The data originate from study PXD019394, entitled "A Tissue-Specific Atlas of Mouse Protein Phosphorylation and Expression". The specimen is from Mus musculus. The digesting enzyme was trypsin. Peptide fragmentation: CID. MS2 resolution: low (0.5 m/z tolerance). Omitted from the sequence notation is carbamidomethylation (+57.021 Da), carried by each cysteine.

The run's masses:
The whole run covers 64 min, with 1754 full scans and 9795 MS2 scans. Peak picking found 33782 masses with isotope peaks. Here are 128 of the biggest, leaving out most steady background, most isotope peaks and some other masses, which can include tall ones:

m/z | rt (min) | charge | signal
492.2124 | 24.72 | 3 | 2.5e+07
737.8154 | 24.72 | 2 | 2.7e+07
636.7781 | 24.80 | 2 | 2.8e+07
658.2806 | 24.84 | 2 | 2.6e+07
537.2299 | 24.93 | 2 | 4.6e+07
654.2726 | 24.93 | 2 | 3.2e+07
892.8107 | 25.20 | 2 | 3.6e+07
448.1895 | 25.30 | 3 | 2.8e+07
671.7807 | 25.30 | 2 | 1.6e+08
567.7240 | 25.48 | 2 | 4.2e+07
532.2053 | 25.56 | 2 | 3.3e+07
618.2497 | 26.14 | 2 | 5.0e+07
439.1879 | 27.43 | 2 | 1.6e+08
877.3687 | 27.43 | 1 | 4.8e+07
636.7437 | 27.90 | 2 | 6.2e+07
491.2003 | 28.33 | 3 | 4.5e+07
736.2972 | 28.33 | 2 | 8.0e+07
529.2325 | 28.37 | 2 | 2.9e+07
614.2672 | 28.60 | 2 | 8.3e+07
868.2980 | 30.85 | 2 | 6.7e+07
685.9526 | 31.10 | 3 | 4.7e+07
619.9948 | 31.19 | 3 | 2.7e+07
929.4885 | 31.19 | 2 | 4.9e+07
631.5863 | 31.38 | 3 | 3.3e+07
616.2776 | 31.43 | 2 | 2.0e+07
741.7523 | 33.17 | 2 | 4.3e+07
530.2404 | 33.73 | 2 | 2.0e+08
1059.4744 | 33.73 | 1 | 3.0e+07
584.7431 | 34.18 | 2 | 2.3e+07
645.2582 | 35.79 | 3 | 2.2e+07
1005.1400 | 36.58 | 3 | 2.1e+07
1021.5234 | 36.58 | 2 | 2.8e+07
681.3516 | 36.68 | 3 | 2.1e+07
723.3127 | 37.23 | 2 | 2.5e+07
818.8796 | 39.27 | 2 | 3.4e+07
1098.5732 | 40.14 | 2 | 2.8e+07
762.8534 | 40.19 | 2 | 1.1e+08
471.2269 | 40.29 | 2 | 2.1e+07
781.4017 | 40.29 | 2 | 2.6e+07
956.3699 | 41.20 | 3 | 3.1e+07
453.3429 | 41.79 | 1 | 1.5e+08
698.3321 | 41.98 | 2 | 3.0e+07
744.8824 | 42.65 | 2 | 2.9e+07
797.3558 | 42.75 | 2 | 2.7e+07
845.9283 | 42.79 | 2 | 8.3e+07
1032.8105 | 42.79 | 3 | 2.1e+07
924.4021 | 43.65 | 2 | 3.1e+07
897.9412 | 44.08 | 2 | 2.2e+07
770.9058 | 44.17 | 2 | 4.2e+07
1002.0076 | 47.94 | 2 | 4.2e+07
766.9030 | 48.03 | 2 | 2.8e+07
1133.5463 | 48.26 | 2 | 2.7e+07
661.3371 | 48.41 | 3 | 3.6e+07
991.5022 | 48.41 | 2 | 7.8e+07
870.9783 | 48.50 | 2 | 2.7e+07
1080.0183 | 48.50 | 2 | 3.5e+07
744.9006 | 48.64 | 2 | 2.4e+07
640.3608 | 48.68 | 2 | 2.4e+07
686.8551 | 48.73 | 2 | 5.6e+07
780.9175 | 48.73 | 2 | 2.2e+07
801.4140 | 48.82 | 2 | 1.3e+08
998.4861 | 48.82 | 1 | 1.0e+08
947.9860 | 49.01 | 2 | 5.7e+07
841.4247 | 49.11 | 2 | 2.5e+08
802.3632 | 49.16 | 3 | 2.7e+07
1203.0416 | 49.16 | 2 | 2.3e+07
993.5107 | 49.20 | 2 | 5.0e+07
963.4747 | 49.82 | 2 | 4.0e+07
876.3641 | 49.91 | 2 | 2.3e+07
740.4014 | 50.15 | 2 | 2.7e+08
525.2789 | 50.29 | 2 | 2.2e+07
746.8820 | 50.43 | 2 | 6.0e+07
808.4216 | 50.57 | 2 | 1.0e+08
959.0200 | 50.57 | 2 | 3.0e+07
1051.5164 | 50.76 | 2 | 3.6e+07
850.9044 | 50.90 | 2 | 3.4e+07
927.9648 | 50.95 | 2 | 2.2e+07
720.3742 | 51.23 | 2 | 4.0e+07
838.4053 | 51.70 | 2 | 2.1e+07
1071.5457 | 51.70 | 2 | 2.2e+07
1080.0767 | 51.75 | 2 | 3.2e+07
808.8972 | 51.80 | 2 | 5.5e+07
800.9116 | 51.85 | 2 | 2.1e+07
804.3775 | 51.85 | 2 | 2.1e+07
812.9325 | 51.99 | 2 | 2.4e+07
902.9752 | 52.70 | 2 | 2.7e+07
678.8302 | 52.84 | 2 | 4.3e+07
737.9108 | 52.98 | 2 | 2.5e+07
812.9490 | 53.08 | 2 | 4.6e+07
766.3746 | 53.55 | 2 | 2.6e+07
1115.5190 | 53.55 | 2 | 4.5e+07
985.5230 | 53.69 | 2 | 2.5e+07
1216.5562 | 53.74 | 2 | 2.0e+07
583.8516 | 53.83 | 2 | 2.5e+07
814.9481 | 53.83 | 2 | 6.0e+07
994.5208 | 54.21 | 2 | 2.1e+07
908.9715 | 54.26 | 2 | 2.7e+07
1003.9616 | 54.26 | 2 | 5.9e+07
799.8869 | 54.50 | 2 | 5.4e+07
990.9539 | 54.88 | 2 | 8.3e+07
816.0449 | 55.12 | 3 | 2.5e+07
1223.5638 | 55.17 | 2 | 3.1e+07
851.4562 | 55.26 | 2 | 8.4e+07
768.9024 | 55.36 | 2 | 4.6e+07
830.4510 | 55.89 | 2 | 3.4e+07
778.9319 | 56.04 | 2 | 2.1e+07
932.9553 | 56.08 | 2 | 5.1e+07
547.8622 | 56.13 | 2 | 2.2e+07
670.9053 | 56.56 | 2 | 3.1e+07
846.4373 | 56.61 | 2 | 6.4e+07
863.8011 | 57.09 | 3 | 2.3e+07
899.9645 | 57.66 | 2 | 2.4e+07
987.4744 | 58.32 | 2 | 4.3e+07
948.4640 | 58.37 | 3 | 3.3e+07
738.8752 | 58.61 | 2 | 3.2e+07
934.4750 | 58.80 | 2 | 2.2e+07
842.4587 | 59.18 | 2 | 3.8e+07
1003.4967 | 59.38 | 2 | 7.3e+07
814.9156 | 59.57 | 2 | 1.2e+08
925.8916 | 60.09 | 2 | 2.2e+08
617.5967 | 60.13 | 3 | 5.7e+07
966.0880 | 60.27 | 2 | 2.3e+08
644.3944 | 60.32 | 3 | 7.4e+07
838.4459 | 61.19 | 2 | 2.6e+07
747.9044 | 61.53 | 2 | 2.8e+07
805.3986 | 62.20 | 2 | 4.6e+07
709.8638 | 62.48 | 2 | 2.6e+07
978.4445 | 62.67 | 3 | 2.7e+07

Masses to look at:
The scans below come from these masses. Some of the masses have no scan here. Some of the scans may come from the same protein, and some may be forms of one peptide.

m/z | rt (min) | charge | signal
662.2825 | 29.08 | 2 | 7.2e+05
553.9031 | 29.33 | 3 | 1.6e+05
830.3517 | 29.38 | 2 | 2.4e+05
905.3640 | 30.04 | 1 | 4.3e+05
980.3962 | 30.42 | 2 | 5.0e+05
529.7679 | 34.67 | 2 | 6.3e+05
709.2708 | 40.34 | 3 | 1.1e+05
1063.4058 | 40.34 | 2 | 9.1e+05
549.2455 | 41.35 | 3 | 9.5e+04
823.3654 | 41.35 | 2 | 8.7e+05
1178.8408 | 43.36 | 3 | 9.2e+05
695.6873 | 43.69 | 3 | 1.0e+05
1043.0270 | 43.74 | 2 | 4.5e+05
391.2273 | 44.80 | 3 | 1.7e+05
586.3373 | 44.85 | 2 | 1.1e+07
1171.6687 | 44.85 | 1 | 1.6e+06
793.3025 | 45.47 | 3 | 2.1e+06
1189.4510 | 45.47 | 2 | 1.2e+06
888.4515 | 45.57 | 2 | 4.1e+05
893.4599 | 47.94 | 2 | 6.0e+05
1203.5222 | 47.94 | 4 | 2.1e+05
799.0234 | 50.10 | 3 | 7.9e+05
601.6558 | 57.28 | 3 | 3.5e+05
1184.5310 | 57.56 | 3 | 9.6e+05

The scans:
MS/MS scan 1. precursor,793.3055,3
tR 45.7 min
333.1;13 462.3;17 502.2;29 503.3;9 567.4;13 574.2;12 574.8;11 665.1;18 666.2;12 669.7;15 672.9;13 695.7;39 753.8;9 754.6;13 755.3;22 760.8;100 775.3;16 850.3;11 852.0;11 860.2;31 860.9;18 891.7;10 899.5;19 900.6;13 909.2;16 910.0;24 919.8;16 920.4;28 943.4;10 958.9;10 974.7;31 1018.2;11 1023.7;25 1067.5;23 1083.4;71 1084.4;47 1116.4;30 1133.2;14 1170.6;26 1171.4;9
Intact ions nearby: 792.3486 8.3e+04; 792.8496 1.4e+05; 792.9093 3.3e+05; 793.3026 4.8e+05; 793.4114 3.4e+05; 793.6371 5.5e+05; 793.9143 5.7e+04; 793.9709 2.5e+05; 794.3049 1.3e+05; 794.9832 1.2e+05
Fragment ions: {"333.1": "y_2 +WK", "462.3": "y_3 +E", "775.3": "y_6 +DVV", "567.4": "y_9++ +DQD", "850.3": "b_7", "909.2": "b_15++", "958.9": "b_16++ +V", "1023.7": "b_17++ +E", "695.7": "b_12-H3PO4++", "910.0": "b_16-H3PO4++", "974.7": "b_17-H3PO4++", "860.2": "b_14++ or b_15-H3PO4++", "1018.2": "y_8 or y_17-H3PO4++", "1067.5": "y_17++ or b_18-H3PO4++", "1116.4": "b_18++ or y_9-NH3", "1133.2": "y_9 or y_18++", "760.8": "precursor-H3PO4+++"}
Shortlist:
* LMHDAS[Phospho]DS[Phospho]EVDQDDVVEWK, probability 0.99

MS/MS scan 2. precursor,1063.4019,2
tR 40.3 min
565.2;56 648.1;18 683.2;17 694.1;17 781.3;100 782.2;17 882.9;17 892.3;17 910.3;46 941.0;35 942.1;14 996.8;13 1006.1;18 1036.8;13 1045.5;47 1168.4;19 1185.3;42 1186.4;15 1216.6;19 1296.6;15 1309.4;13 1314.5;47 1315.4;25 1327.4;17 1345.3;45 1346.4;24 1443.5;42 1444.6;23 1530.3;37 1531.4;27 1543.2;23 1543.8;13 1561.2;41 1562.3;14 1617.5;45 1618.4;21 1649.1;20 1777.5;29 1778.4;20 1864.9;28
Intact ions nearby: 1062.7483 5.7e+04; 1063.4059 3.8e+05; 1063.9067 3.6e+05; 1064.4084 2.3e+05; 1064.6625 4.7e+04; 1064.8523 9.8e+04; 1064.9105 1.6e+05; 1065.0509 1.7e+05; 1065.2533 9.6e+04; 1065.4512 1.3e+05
Fragment ions: {"565.2": "y_5", "694.1": "y_6 +E", "781.3": "y_7 +S", "910.3": "y_8 +E", "1185.3": "y_10 +QF", "1314.5": "y_11 +E", "1443.5": "y_12 +E", "1530.3": "y_13 +S", "1617.5": "y_14 +S", "882.9": "y_15++ +F", "683.2": "b_6", "1216.6": "b_10", "1345.3": "b_11 +E", "1561.2": "b_13 +SE", "1777.5": "b_15 +SE", "996.8": "b_17++ +SK", "892.3": "y_8-H2O", "1168.4": "y_10-NH3", "1327.4": "b_11-H2O", "782.2": "y_7 isotope", "1186.4": "y_10 isotope", "1315.4": "y_11 isotope", "1346.4": "b_11 isotope", "1444.6": "y_12 isotope", "1531.4": "y_13 isotope", "1562.3": "b_13 isotope", "1618.4": "y_14 isotope", "1778.4": "b_15 isotope"}
Shortlist:
* MDDFSSEEQFESESESKD, probability 0.99

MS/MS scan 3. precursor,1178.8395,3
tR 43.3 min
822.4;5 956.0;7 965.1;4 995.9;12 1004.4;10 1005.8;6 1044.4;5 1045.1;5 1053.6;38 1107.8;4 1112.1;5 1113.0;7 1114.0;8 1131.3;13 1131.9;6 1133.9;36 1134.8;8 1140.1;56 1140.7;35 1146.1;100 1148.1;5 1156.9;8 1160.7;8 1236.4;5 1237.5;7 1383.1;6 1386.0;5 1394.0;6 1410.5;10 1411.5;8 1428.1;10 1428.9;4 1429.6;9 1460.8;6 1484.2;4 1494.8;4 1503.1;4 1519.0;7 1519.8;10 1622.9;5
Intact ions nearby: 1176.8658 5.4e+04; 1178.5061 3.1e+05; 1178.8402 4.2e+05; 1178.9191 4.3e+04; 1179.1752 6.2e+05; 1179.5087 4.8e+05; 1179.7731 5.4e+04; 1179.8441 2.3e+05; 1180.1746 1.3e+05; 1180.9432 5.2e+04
Fragment ions: {"1053.6": "y_19++", "1503.1": "y_27++", "1484.2": "b_28++", "956.0": "y_18-H3PO4++", "995.9": "y_18-H2O++", "1004.4": "y_19-H3PO4++", "1519.0": "b_29-H3PO4++", "1156.9": "b_22-NH3++ or b_22-H2O++", "1146.1": "precursor-H3PO4+++"}
Shortlist:
* AMVQVSDQTMHSIPTS[Phospho]PSHGSAAAYQGFS[Phospho]PQR as its M+1 isotope, probability 0.45
* AMVQVSDQTMHSIPTSPS[Phospho]HGSAAAYQGFS[Phospho]PQR as its M+1 isotope, probability 0.10
* AMVQVSDQTMHSIPTSPSHGS[Phospho]AAAYQGFS[Phospho]PQR as its M+1 isotope, probability 0.10
* AMVQVSDQTMHSIPT[Phospho]SPSHGSAAAYQGFS[Phospho]PQR as its M+1 isotope, probability 0.05
The site of the modification is ambiguous.

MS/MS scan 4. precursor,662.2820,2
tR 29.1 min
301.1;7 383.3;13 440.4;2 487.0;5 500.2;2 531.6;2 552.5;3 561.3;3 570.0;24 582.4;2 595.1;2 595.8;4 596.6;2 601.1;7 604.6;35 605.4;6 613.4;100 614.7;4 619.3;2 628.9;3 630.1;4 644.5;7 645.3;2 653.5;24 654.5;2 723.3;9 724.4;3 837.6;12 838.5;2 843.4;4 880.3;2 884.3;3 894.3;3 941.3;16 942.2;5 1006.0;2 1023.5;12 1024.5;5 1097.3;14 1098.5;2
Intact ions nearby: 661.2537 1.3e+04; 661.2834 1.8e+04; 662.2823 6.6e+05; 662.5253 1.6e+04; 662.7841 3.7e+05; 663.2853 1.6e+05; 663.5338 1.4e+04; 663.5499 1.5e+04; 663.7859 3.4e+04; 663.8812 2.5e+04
Fragment ions: {"301.1": "y_2 +DS[Phospho]", "487.0": "y_4 +GE", "601.1": "y_5 +N", "884.3": "y_8 +PGE", "941.3": "y_9 +G", "1097.3": "y_10 +R", "383.3": "b_3 +LIR", "440.4": "b_4 +G", "723.3": "b_7 +PGE", "837.6": "b_8 +N", "894.3": "b_9 +G", "1023.5": "b_10 +E", "570.0": "b_11++ +D", "843.4": "y_9-H3PO4", "500.2": "y_10-H3PO4++", "613.4": "precursor-H3PO4++", "653.5": "precursor-H2O++", "724.4": "b_7 isotope", "838.5": "b_8 isotope", "942.2": "y_9 isotope", "1024.5": "b_10 isotope"}
Shortlist:
* LIRGPGENGEDS[Phospho], probability 0.99

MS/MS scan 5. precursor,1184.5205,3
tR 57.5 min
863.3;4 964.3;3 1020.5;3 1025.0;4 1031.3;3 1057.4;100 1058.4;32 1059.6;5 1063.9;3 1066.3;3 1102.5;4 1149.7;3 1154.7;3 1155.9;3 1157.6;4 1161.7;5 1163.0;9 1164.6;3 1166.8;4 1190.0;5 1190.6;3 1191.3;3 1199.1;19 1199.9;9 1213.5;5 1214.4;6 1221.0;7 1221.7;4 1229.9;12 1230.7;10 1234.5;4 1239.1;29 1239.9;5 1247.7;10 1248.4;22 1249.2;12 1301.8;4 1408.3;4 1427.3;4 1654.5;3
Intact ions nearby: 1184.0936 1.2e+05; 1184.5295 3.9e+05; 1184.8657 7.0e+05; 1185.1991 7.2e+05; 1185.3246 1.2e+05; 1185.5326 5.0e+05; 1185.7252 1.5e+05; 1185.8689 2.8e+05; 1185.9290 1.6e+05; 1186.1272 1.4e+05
Fragment ions: {"863.3": "y_8", "1057.4": "y_10 +PP", "1213.5": "y_12 +GV", "1248.4": "b_23++", "1191.3": "y_22-H3PO4++", "1234.5": "y_23-H3PO4++", "1149.7": "b_22-H3PO4++", "1239.1": "b_23-H2O++", "1247.7": "b_24-H3PO4++", "1058.4": "y_10 isotope"}
Shortlist:
* KVSGPDSSLDSSWS[Phospho]PTYSVMFGVPPGPTNEMSK, probability 0.35
* KVSGPDSSLDSSWSPTYS[Phospho]VMFGVPPGPTNEMSK, probability 0.15
* KVSGPDSSLDSS[Phospho]WSPTYSVMFGVPPGPTNEMSK, probability 0.10
* KVSGPDSSLDS[Phospho]SWSPTYSVMFGVPPGPTNEMSK, probability 0.05
The site of the modification is ambiguous.

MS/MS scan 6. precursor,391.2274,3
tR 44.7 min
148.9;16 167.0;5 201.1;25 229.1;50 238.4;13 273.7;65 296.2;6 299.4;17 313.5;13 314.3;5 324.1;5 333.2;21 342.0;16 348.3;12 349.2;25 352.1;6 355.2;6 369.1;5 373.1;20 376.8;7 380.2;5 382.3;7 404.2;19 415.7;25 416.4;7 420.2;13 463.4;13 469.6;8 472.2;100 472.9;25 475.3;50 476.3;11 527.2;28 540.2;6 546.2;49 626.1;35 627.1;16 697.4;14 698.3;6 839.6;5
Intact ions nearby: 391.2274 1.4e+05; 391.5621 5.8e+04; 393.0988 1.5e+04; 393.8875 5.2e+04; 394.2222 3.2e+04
Fragment ions: {"333.2": "y_3 +VSK", "167.0": "y_3++", "404.2": "y_4 +A", "475.3": "y_5 +A", "238.4": "y_5++", "546.2": "y_6 +A", "273.7": "y_6++", "352.1": "y_8++ +GV", "380.2": "y_9++ +G", "415.7": "y_10++ +A", "472.2": "y_11++ +L", "229.1": "b_2 +DL", "342.0": "b_3 +L", "527.2": "b_6 +AGG", "626.1": "b_7 +V", "313.5": "b_7++", "697.4": "b_8 +A", "349.2": "b_8++", "839.6": "b_10 +AA", "420.2": "b_10++", "469.6": "b_11++ +V", "463.4": "y_11-H2O++", "324.1": "b_3-H2O", "201.1": "a_2", "476.3": "y_5 isotope", "627.1": "b_7 isotope", "698.3": "b_8 isotope"}
Shortlist:
* DLLAGGVAAAVSK, probability 0.99

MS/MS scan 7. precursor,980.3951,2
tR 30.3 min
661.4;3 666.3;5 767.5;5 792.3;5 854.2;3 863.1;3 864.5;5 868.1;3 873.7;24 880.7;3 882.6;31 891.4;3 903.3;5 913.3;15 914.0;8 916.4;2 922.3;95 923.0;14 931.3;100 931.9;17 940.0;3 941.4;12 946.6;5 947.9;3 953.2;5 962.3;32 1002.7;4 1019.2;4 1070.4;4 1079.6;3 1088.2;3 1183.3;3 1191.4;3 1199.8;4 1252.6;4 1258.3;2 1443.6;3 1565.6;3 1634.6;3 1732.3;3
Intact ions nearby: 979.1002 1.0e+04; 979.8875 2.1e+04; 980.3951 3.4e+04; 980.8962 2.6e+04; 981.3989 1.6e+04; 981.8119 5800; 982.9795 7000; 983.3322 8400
Fragment ions: {"666.3": "y_6", "854.2": "y_8 +ST", "941.4": "y_9 +S", "1070.4": "y_10 +E", "1565.6": "y_14", "1019.2": "b_8", "1252.6": "y_12-H3PO4", "1634.6": "y_15-H3PO4", "792.3": "b_7-H3PO4", "931.3": "precursor-H3PO4++"}
Shortlist:
* RAS[Phospho]QSS[Phospho]LESSTGPSYSR, probability 0.45
* RAS[Phospho]QS[Phospho]SLESSTGPSYSR, probability 0.30
* RASQS[Phospho]S[Phospho]LESSTGPSYSR, probability 0.20
The site of the modification is ambiguous.

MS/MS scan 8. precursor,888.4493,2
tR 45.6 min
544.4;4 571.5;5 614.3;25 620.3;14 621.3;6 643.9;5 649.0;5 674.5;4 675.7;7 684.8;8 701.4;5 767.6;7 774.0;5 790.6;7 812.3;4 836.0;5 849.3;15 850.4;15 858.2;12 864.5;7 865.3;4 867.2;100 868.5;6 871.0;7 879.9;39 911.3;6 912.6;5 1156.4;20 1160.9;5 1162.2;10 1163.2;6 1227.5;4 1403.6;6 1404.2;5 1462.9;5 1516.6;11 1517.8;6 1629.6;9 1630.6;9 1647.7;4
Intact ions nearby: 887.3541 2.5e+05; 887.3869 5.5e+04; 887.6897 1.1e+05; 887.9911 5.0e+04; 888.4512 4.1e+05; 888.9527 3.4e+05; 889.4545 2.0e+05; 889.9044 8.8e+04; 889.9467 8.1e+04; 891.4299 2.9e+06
Fragment ions: {"620.3": "y_6", "864.5": "y_8 +ED", "1162.2": "y_12", "614.3": "b_5", "912.6": "b_9", "1156.4": "b_11 +ED", "1227.5": "b_12 +A", "1516.6": "b_15 +SAM", "1629.6": "b_16 +L", "684.8": "b_14-NH3++ or b_14-H2O++", "621.3": "y_6 isotope", "865.3": "y_8 isotope", "1163.2": "y_12 isotope", "1630.6": "b_16 isotope"}
Shortlist:
* [Carbamyl]-TSILRPGGSEDASAMLK, probability 0.30

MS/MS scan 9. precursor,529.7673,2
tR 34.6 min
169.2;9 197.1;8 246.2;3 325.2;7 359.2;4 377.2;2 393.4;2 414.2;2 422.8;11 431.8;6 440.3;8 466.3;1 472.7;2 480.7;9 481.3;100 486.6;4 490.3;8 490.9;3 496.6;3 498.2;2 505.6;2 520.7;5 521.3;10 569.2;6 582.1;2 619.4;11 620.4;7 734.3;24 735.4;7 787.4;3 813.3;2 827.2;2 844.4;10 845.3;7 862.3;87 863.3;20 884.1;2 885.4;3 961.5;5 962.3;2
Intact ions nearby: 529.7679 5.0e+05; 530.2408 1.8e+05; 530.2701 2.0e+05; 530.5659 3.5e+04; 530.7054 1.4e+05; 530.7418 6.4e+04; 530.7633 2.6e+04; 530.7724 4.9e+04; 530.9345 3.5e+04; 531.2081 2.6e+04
Fragment ions: {"246.2": "y_2 +AR", "359.2": "y_3 +L", "490.3": "y_4 +M", "619.4": "y_5 +E", "734.3": "y_6 +D", "862.3": "y_7 +Q", "431.8": "y_7++", "961.5": "y_8 +V", "481.3": "y_8++", "197.1": "b_2 +PV", "325.2": "b_3 +Q", "440.3": "b_4 +D", "569.2": "b_5 +E", "813.3": "b_7 +ML", "844.4": "y_7-H2O", "422.8": "y_7-H2O++", "169.2": "a_2", "520.7": "precursor-H2O++", "735.4": "y_6 isotope", "863.3": "y_7 isotope", "962.3": "y_8 isotope"}
Shortlist:
* PVQDEMLAR, probability 0.99

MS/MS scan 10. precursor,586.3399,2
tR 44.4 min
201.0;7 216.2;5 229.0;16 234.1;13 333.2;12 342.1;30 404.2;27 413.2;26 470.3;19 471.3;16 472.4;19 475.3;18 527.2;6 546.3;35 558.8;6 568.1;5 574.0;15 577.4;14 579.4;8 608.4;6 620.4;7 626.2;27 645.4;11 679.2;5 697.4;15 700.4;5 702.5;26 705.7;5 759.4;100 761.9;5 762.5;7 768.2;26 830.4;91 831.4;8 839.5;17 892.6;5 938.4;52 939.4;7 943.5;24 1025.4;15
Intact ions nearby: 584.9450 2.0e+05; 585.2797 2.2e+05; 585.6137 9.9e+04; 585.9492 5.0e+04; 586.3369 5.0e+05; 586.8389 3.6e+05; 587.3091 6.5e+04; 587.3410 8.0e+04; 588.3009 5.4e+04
Same neutral mass as scan 6, at another charge and at about the same time. Shared peaks include scan 6's b_7, b_8, b_10, y_3, y_4, y_5, y_6 and y_11++.
Fragment ions: {"234.1": "y_2 +SK", "333.2": "y_3 +V", "404.2": "y_4 +A", "475.3": "y_5 +A", "546.3": "y_6 +A", "645.4": "y_7 +V", "702.5": "y_8 +G", "759.4": "y_9 +G", "830.4": "y_10 +A", "943.5": "y_11 +L", "472.4": "y_11++", "229.0": "b_2 +DL", "342.1": "b_3 +L", "413.2": "b_4 +A", "470.3": "b_5 +G", "527.2": "b_6 +G", "626.2": "b_7 +V", "697.4": "b_8 +A", "839.5": "b_10 +AA", "938.4": "b_11 +V", "1025.4": "b_12 +S", "216.2": "y_2-H2O", "608.4": "b_7-H2O", "679.2": "b_8-H2O", "201.0": "a_2", "577.4": "precursor-H2O++", "831.4": "y_10 isotope", "939.4": "b_11 isotope"}
Shortlist:
* DLLAGGVAAAVSK, probability 0.99

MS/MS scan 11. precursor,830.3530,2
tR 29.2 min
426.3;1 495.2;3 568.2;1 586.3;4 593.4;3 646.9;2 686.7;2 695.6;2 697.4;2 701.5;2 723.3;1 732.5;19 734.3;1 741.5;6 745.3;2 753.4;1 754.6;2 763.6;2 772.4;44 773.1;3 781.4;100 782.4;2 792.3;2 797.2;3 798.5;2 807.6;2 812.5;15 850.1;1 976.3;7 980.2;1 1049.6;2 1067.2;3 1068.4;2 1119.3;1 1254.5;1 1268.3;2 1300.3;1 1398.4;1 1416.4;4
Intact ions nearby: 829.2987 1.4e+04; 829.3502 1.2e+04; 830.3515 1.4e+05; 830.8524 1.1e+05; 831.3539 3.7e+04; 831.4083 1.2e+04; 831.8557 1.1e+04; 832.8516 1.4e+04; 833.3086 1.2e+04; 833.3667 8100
Fragment ions: {"586.3": "y_6", "1067.2": "y_10", "745.3": "y_13++ +VRS[Phospho]", "593.4": "b_5", "1416.4": "b_13", "686.7": "y_12-H2O++", "495.2": "b_5-H3PO4", "976.3": "b_9-H3PO4", "781.4": "precursor-H3PO4++"}
Shortlist:
* GIVRS[Phospho]PCGS[Phospho]PTGSPK, probability 0.98

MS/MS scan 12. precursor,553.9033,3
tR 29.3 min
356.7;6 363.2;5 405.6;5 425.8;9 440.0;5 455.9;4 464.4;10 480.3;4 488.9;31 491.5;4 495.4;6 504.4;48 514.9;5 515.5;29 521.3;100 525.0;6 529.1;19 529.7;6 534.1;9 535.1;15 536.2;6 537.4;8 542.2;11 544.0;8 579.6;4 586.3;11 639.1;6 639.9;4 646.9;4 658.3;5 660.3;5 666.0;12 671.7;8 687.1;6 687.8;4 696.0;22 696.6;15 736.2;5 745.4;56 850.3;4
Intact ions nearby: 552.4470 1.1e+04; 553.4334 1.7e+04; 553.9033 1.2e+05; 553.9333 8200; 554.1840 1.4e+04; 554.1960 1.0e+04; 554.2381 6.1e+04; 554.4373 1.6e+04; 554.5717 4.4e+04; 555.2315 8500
Fragment ions: {"488.9": "y_5", "534.1": "y_10++", "745.4": "y_13++ +VRS[Phospho]", "425.8": "b_7++ or b_4", "537.4": "b_9++ or b_10-H3PO4++", "586.3": "b_10++ or y_6", "696.0": "y_12++ or y_13-H3PO4++", "521.3": "precursor-H3PO4+++"}
Shortlist:
* GIVRS[Phospho]PCGS[Phospho]PTGSPK, probability 0.60
* GIVRS[Phospho]PCGSPTGS[Phospho]PK, probability 0.30
* GIVRSPCGS[Phospho]PTGS[Phospho]PK, probability 0.05
The site of the modification is ambiguous.

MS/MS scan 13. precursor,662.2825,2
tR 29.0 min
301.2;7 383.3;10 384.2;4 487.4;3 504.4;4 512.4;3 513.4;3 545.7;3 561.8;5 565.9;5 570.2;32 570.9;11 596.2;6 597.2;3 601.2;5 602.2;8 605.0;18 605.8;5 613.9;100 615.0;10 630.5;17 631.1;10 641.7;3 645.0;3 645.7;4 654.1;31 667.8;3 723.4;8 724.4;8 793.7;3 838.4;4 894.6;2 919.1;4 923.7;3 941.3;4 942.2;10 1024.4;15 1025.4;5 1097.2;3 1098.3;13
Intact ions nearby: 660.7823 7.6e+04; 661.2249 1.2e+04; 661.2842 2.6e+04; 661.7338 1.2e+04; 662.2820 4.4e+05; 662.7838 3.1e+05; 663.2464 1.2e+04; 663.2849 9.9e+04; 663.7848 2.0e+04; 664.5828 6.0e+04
Same precursor as scan 4 and at about the same time. Shared peaks include that scan's b_3, b_7, b_9, b_11++, y_2, y_5 and y_9.
Fragment ions: {"301.2": "y_2 +DS[Phospho]", "601.2": "y_5 +NGE", "941.3": "y_9", "383.3": "b_3 +LIR", "723.4": "b_7", "894.6": "b_9 +NG", "570.2": "b_11++ +ED"}
Shortlist:
* LIRGPGENGEDS[Phospho], probability 0.99

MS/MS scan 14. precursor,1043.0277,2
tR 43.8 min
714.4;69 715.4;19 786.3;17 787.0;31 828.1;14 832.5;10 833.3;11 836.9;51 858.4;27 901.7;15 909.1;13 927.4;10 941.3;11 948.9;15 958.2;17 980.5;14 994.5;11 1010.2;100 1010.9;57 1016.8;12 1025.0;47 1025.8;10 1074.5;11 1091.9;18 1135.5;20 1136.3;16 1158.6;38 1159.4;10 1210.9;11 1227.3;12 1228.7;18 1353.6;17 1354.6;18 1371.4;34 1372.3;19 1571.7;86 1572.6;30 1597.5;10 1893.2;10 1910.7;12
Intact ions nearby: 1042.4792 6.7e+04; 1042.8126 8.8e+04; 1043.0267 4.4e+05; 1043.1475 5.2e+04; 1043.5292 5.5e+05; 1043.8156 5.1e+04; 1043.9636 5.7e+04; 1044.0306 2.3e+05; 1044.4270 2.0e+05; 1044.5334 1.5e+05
Fragment ions: {"714.4": "y_6", "858.4": "y_8 +GS", "1158.6": "y_11 +GQD", "1571.7": "y_15", "786.3": "y_15++", "836.9": "y_16++ +T", "901.7": "y_17++ +E", "958.2": "y_18++ +L", "927.4": "b_9", "1227.3": "b_12 +GQD", "1371.4": "b_14 +GS", "1597.5": "b_16 +PE", "1910.7": "b_19 +SLI", "948.9": "y_18-H2O++", "1353.6": "b_14-H2O", "1354.6": "b_14-NH3", "715.4": "y_6 isotope", "1159.4": "y_11 isotope", "1372.3": "b_14 isotope", "1572.6": "y_15 isotope"}
Shortlist:
* AVLETPSTQGQDGSPESLIR, probability 0.90

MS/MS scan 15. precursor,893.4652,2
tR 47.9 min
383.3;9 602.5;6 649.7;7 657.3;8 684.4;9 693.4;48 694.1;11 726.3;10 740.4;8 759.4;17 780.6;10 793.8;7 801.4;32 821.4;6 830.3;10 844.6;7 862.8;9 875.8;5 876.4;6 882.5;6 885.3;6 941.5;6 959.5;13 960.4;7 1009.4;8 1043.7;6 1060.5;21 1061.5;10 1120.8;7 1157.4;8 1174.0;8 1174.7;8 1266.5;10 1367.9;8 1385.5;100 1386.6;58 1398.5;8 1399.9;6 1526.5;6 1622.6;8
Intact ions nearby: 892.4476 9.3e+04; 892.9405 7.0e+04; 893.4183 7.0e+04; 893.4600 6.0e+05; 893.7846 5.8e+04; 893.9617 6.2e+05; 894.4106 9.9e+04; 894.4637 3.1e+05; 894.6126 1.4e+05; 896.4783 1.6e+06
Fragment ions: {"759.4": "y_6", "830.3": "y_7 +A", "959.5": "y_8 +E", "1060.5": "y_9 +T", "1385.5": "y_12 +PDL", "693.4": "y_12++", "801.4": "y_14++ +SE", "726.3": "b_7", "941.5": "y_8-H2O", "684.4": "y_12-H2O++", "383.3": "b_4-H2O", "1009.4": "b_10-H2O", "1266.5": "b_12-H2O", "1622.6": "b_15-NH3", "960.4": "y_8 isotope", "1061.5": "y_9 isotope", "1386.6": "y_12 isotope"}
Shortlist:
* LASEPDLTEAEQLELK, probability 0.99

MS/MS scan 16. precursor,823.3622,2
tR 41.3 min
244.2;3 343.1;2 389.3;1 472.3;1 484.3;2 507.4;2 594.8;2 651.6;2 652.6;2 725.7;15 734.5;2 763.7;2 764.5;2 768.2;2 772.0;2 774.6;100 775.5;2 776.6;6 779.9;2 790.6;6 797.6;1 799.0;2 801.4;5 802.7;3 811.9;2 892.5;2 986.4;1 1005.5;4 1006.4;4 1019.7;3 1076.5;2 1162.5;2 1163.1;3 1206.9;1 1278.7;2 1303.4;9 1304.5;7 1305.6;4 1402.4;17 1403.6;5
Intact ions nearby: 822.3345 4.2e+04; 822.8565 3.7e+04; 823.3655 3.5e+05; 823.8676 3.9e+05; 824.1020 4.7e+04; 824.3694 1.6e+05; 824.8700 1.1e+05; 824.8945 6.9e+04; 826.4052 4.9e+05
Fragment ions: {"244.2": "y_2 +PK", "343.1": "y_3 +V", "1162.5": "y_10", "484.3": "b_4", "1303.4": "b_11", "1402.4": "b_12 +V", "892.5": "b_8-H3PO4", "1005.5": "b_9-H3PO4", "1076.5": "b_10-H3PO4", "774.6": "precursor-H3PO4++"}
Shortlist:
* RLVDS[Phospho]DGS[Phospho]LAEVPK, probability 0.99

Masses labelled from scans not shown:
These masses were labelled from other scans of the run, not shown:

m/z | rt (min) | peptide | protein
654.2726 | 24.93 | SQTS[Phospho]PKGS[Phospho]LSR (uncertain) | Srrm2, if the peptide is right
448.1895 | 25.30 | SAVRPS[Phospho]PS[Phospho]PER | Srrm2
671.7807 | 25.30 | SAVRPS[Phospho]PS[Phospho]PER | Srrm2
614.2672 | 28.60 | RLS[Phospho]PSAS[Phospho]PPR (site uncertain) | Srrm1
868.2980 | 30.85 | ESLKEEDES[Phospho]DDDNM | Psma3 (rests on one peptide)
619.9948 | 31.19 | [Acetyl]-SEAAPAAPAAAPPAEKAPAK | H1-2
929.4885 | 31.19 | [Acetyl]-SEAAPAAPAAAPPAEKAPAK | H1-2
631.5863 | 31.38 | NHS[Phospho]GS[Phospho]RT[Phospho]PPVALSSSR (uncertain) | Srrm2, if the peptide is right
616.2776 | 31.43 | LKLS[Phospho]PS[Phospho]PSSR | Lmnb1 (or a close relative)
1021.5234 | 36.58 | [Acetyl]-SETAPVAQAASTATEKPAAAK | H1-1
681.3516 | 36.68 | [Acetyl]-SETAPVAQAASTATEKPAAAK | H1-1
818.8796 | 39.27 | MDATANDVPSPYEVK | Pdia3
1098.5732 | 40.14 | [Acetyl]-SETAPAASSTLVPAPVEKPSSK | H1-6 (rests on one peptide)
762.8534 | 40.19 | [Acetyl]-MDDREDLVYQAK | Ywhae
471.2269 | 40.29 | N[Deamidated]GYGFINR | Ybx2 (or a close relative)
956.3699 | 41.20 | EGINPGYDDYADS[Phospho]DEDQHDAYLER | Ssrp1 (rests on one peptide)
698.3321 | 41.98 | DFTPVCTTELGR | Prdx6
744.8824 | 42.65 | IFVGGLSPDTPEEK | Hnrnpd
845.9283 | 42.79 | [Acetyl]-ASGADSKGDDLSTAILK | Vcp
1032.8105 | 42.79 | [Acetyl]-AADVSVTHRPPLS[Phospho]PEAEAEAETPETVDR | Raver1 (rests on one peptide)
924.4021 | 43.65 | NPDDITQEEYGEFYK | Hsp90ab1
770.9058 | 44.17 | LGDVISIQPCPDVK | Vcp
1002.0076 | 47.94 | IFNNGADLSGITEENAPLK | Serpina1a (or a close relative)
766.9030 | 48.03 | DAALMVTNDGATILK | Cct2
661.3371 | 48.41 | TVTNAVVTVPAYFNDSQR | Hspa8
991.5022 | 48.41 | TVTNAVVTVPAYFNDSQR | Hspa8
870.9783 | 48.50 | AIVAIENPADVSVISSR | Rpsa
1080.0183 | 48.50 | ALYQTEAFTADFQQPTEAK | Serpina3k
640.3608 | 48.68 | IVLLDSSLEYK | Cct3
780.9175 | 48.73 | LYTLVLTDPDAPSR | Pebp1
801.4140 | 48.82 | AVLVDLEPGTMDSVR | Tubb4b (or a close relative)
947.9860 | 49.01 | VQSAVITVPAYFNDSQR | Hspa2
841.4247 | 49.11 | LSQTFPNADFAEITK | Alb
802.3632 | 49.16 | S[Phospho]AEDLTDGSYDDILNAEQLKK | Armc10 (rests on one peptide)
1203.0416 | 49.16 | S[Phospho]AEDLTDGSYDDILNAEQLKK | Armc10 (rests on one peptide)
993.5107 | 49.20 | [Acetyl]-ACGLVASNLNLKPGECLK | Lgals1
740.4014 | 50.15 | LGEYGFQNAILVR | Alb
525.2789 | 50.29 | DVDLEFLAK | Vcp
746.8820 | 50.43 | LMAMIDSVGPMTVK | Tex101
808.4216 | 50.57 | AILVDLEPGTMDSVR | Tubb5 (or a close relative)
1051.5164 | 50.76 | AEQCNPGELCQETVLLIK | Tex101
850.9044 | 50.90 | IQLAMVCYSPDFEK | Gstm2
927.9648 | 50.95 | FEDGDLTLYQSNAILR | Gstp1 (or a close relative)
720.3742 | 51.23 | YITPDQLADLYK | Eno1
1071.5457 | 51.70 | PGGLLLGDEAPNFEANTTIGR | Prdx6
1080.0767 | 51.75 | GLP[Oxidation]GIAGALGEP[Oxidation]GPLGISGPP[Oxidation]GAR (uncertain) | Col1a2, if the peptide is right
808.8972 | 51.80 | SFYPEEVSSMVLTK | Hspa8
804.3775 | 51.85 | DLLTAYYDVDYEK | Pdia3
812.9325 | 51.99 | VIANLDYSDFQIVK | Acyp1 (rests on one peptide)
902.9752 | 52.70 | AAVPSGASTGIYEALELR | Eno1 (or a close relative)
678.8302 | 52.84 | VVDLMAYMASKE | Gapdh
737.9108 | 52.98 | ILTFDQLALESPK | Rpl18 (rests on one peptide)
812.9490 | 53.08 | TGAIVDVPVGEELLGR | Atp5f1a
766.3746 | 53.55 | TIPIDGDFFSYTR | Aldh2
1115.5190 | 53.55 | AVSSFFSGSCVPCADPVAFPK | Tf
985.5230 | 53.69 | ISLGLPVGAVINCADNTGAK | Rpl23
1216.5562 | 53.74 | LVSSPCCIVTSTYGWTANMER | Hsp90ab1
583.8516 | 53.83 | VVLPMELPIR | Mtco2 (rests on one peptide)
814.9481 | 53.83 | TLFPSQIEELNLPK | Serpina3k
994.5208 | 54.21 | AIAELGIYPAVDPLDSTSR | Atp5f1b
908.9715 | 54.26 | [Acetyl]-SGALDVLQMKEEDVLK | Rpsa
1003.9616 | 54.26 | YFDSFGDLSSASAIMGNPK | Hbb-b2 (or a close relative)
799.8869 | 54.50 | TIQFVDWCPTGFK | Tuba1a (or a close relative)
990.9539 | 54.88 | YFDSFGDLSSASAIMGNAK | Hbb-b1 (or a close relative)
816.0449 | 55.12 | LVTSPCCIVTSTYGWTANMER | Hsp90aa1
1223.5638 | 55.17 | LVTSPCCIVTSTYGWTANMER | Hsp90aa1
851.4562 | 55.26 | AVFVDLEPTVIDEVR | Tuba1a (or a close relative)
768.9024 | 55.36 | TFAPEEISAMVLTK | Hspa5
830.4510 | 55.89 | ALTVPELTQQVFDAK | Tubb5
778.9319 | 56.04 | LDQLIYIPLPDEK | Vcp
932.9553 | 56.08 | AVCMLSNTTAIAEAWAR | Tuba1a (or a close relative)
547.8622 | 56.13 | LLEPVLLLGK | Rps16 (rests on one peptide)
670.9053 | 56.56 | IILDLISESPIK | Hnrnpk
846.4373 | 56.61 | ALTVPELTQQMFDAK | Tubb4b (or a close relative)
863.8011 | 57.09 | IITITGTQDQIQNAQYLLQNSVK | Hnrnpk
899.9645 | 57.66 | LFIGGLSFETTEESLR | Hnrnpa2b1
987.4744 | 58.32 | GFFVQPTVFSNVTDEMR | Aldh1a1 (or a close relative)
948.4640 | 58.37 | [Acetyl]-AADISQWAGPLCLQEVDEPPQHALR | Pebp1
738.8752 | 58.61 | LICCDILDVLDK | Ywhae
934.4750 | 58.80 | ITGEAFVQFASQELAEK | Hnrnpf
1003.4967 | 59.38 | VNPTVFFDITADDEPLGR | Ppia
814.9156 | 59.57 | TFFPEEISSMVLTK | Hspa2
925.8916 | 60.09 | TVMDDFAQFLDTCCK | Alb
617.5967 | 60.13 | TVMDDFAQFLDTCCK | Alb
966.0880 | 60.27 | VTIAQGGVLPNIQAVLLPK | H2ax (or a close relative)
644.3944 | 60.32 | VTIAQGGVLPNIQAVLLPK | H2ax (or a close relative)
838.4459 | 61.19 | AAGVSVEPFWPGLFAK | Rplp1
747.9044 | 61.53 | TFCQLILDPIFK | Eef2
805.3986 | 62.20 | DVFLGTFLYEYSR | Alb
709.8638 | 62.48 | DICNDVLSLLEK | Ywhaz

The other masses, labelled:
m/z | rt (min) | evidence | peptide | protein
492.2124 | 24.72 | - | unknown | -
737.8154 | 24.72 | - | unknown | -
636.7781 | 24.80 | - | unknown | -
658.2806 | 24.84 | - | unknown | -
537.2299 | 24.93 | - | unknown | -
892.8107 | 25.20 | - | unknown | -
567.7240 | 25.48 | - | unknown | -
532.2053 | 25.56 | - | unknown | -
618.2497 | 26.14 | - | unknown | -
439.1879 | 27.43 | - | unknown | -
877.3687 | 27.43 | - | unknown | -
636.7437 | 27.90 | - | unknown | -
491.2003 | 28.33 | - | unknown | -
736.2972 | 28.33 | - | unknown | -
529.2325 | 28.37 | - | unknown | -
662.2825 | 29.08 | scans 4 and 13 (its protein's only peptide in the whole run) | LIRGPGENGEDS[Phospho] | Twf2 (rests on one peptide)
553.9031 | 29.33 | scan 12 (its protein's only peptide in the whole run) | GIVRS[Phospho]PCGS[Phospho]PTGSPK (site uncertain) | Cblb (rests on one peptide)
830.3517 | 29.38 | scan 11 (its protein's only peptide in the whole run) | GIVRS[Phospho]PCGS[Phospho]PTGSPK | Cblb (rests on one peptide)
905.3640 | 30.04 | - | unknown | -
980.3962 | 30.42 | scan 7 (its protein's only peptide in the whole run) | RAS[Phospho]QSS[Phospho]LESSTGPSYSR (site uncertain) | Rims2 (rests on one peptide)
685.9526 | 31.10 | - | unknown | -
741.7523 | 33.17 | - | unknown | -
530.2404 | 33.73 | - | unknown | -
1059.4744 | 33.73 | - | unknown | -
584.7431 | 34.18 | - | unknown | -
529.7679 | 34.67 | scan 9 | PVQDEMLAR | Mcm2
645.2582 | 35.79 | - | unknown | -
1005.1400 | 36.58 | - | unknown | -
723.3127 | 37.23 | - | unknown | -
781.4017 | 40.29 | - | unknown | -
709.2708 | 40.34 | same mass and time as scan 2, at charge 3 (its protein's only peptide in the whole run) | MDDFSSEEQFESESESKD | Adam2 (rests on one peptide)
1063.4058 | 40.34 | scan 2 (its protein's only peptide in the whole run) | MDDFSSEEQFESESESKD | Adam2 (rests on one peptide)
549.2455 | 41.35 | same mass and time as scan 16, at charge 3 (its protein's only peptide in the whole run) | RLVDS[Phospho]DGS[Phospho]LAEVPK | Steap3 (rests on one peptide)
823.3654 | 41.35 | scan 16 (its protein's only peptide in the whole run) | RLVDS[Phospho]DGS[Phospho]LAEVPK | Steap3 (rests on one peptide)
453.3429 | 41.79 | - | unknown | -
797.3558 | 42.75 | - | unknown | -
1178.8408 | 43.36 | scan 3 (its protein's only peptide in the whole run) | AMVQVSDQTMHSIPTS[Phospho]PSHGSAAAYQGFS[Phospho]PQR as its M+1 isotope (only a guess) | Plekha5, if the peptide is right (rests on one peptide)
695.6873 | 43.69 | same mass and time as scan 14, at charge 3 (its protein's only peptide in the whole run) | AVLETPSTQGQDGSPESLIR | Cul9 (rests on one peptide)
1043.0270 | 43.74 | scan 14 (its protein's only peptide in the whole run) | AVLETPSTQGQDGSPESLIR | Cul9 (rests on one peptide)
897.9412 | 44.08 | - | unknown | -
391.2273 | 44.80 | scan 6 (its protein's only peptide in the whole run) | DLLAGGVAAAVSK | Slc25a31 (rests on one peptide)
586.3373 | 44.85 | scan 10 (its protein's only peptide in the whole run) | DLLAGGVAAAVSK | Slc25a31 (rests on one peptide)
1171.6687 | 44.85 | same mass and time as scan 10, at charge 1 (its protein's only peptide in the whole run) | DLLAGGVAAAVSK | Slc25a31 (rests on one peptide)
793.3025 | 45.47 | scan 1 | LMHDAS[Phospho]DS[Phospho]EVDQDDVVEWK | Adnp
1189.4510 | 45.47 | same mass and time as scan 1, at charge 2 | LMHDAS[Phospho]DS[Phospho]EVDQDDVVEWK | Adnp
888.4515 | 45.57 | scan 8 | [Carbamyl]-TSILRPGGSEDASAMLK (only a guess) | Thop1, if the peptide is right
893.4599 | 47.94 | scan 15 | LASEPDLTEAEQLELK | Trpd52l3
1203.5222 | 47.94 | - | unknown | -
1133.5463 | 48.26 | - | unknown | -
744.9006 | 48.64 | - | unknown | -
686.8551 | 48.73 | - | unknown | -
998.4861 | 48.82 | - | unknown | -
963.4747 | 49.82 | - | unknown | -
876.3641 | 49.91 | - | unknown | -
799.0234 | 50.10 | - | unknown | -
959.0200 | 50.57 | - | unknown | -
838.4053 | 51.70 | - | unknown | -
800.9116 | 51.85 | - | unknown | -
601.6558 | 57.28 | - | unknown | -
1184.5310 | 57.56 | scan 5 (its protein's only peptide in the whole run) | KVSGPDSSLDSSWS[Phospho]PTYSVMFGVPPGPTNEMSK (only a guess) | Uba1y, if the peptide is right (rests on one peptide)
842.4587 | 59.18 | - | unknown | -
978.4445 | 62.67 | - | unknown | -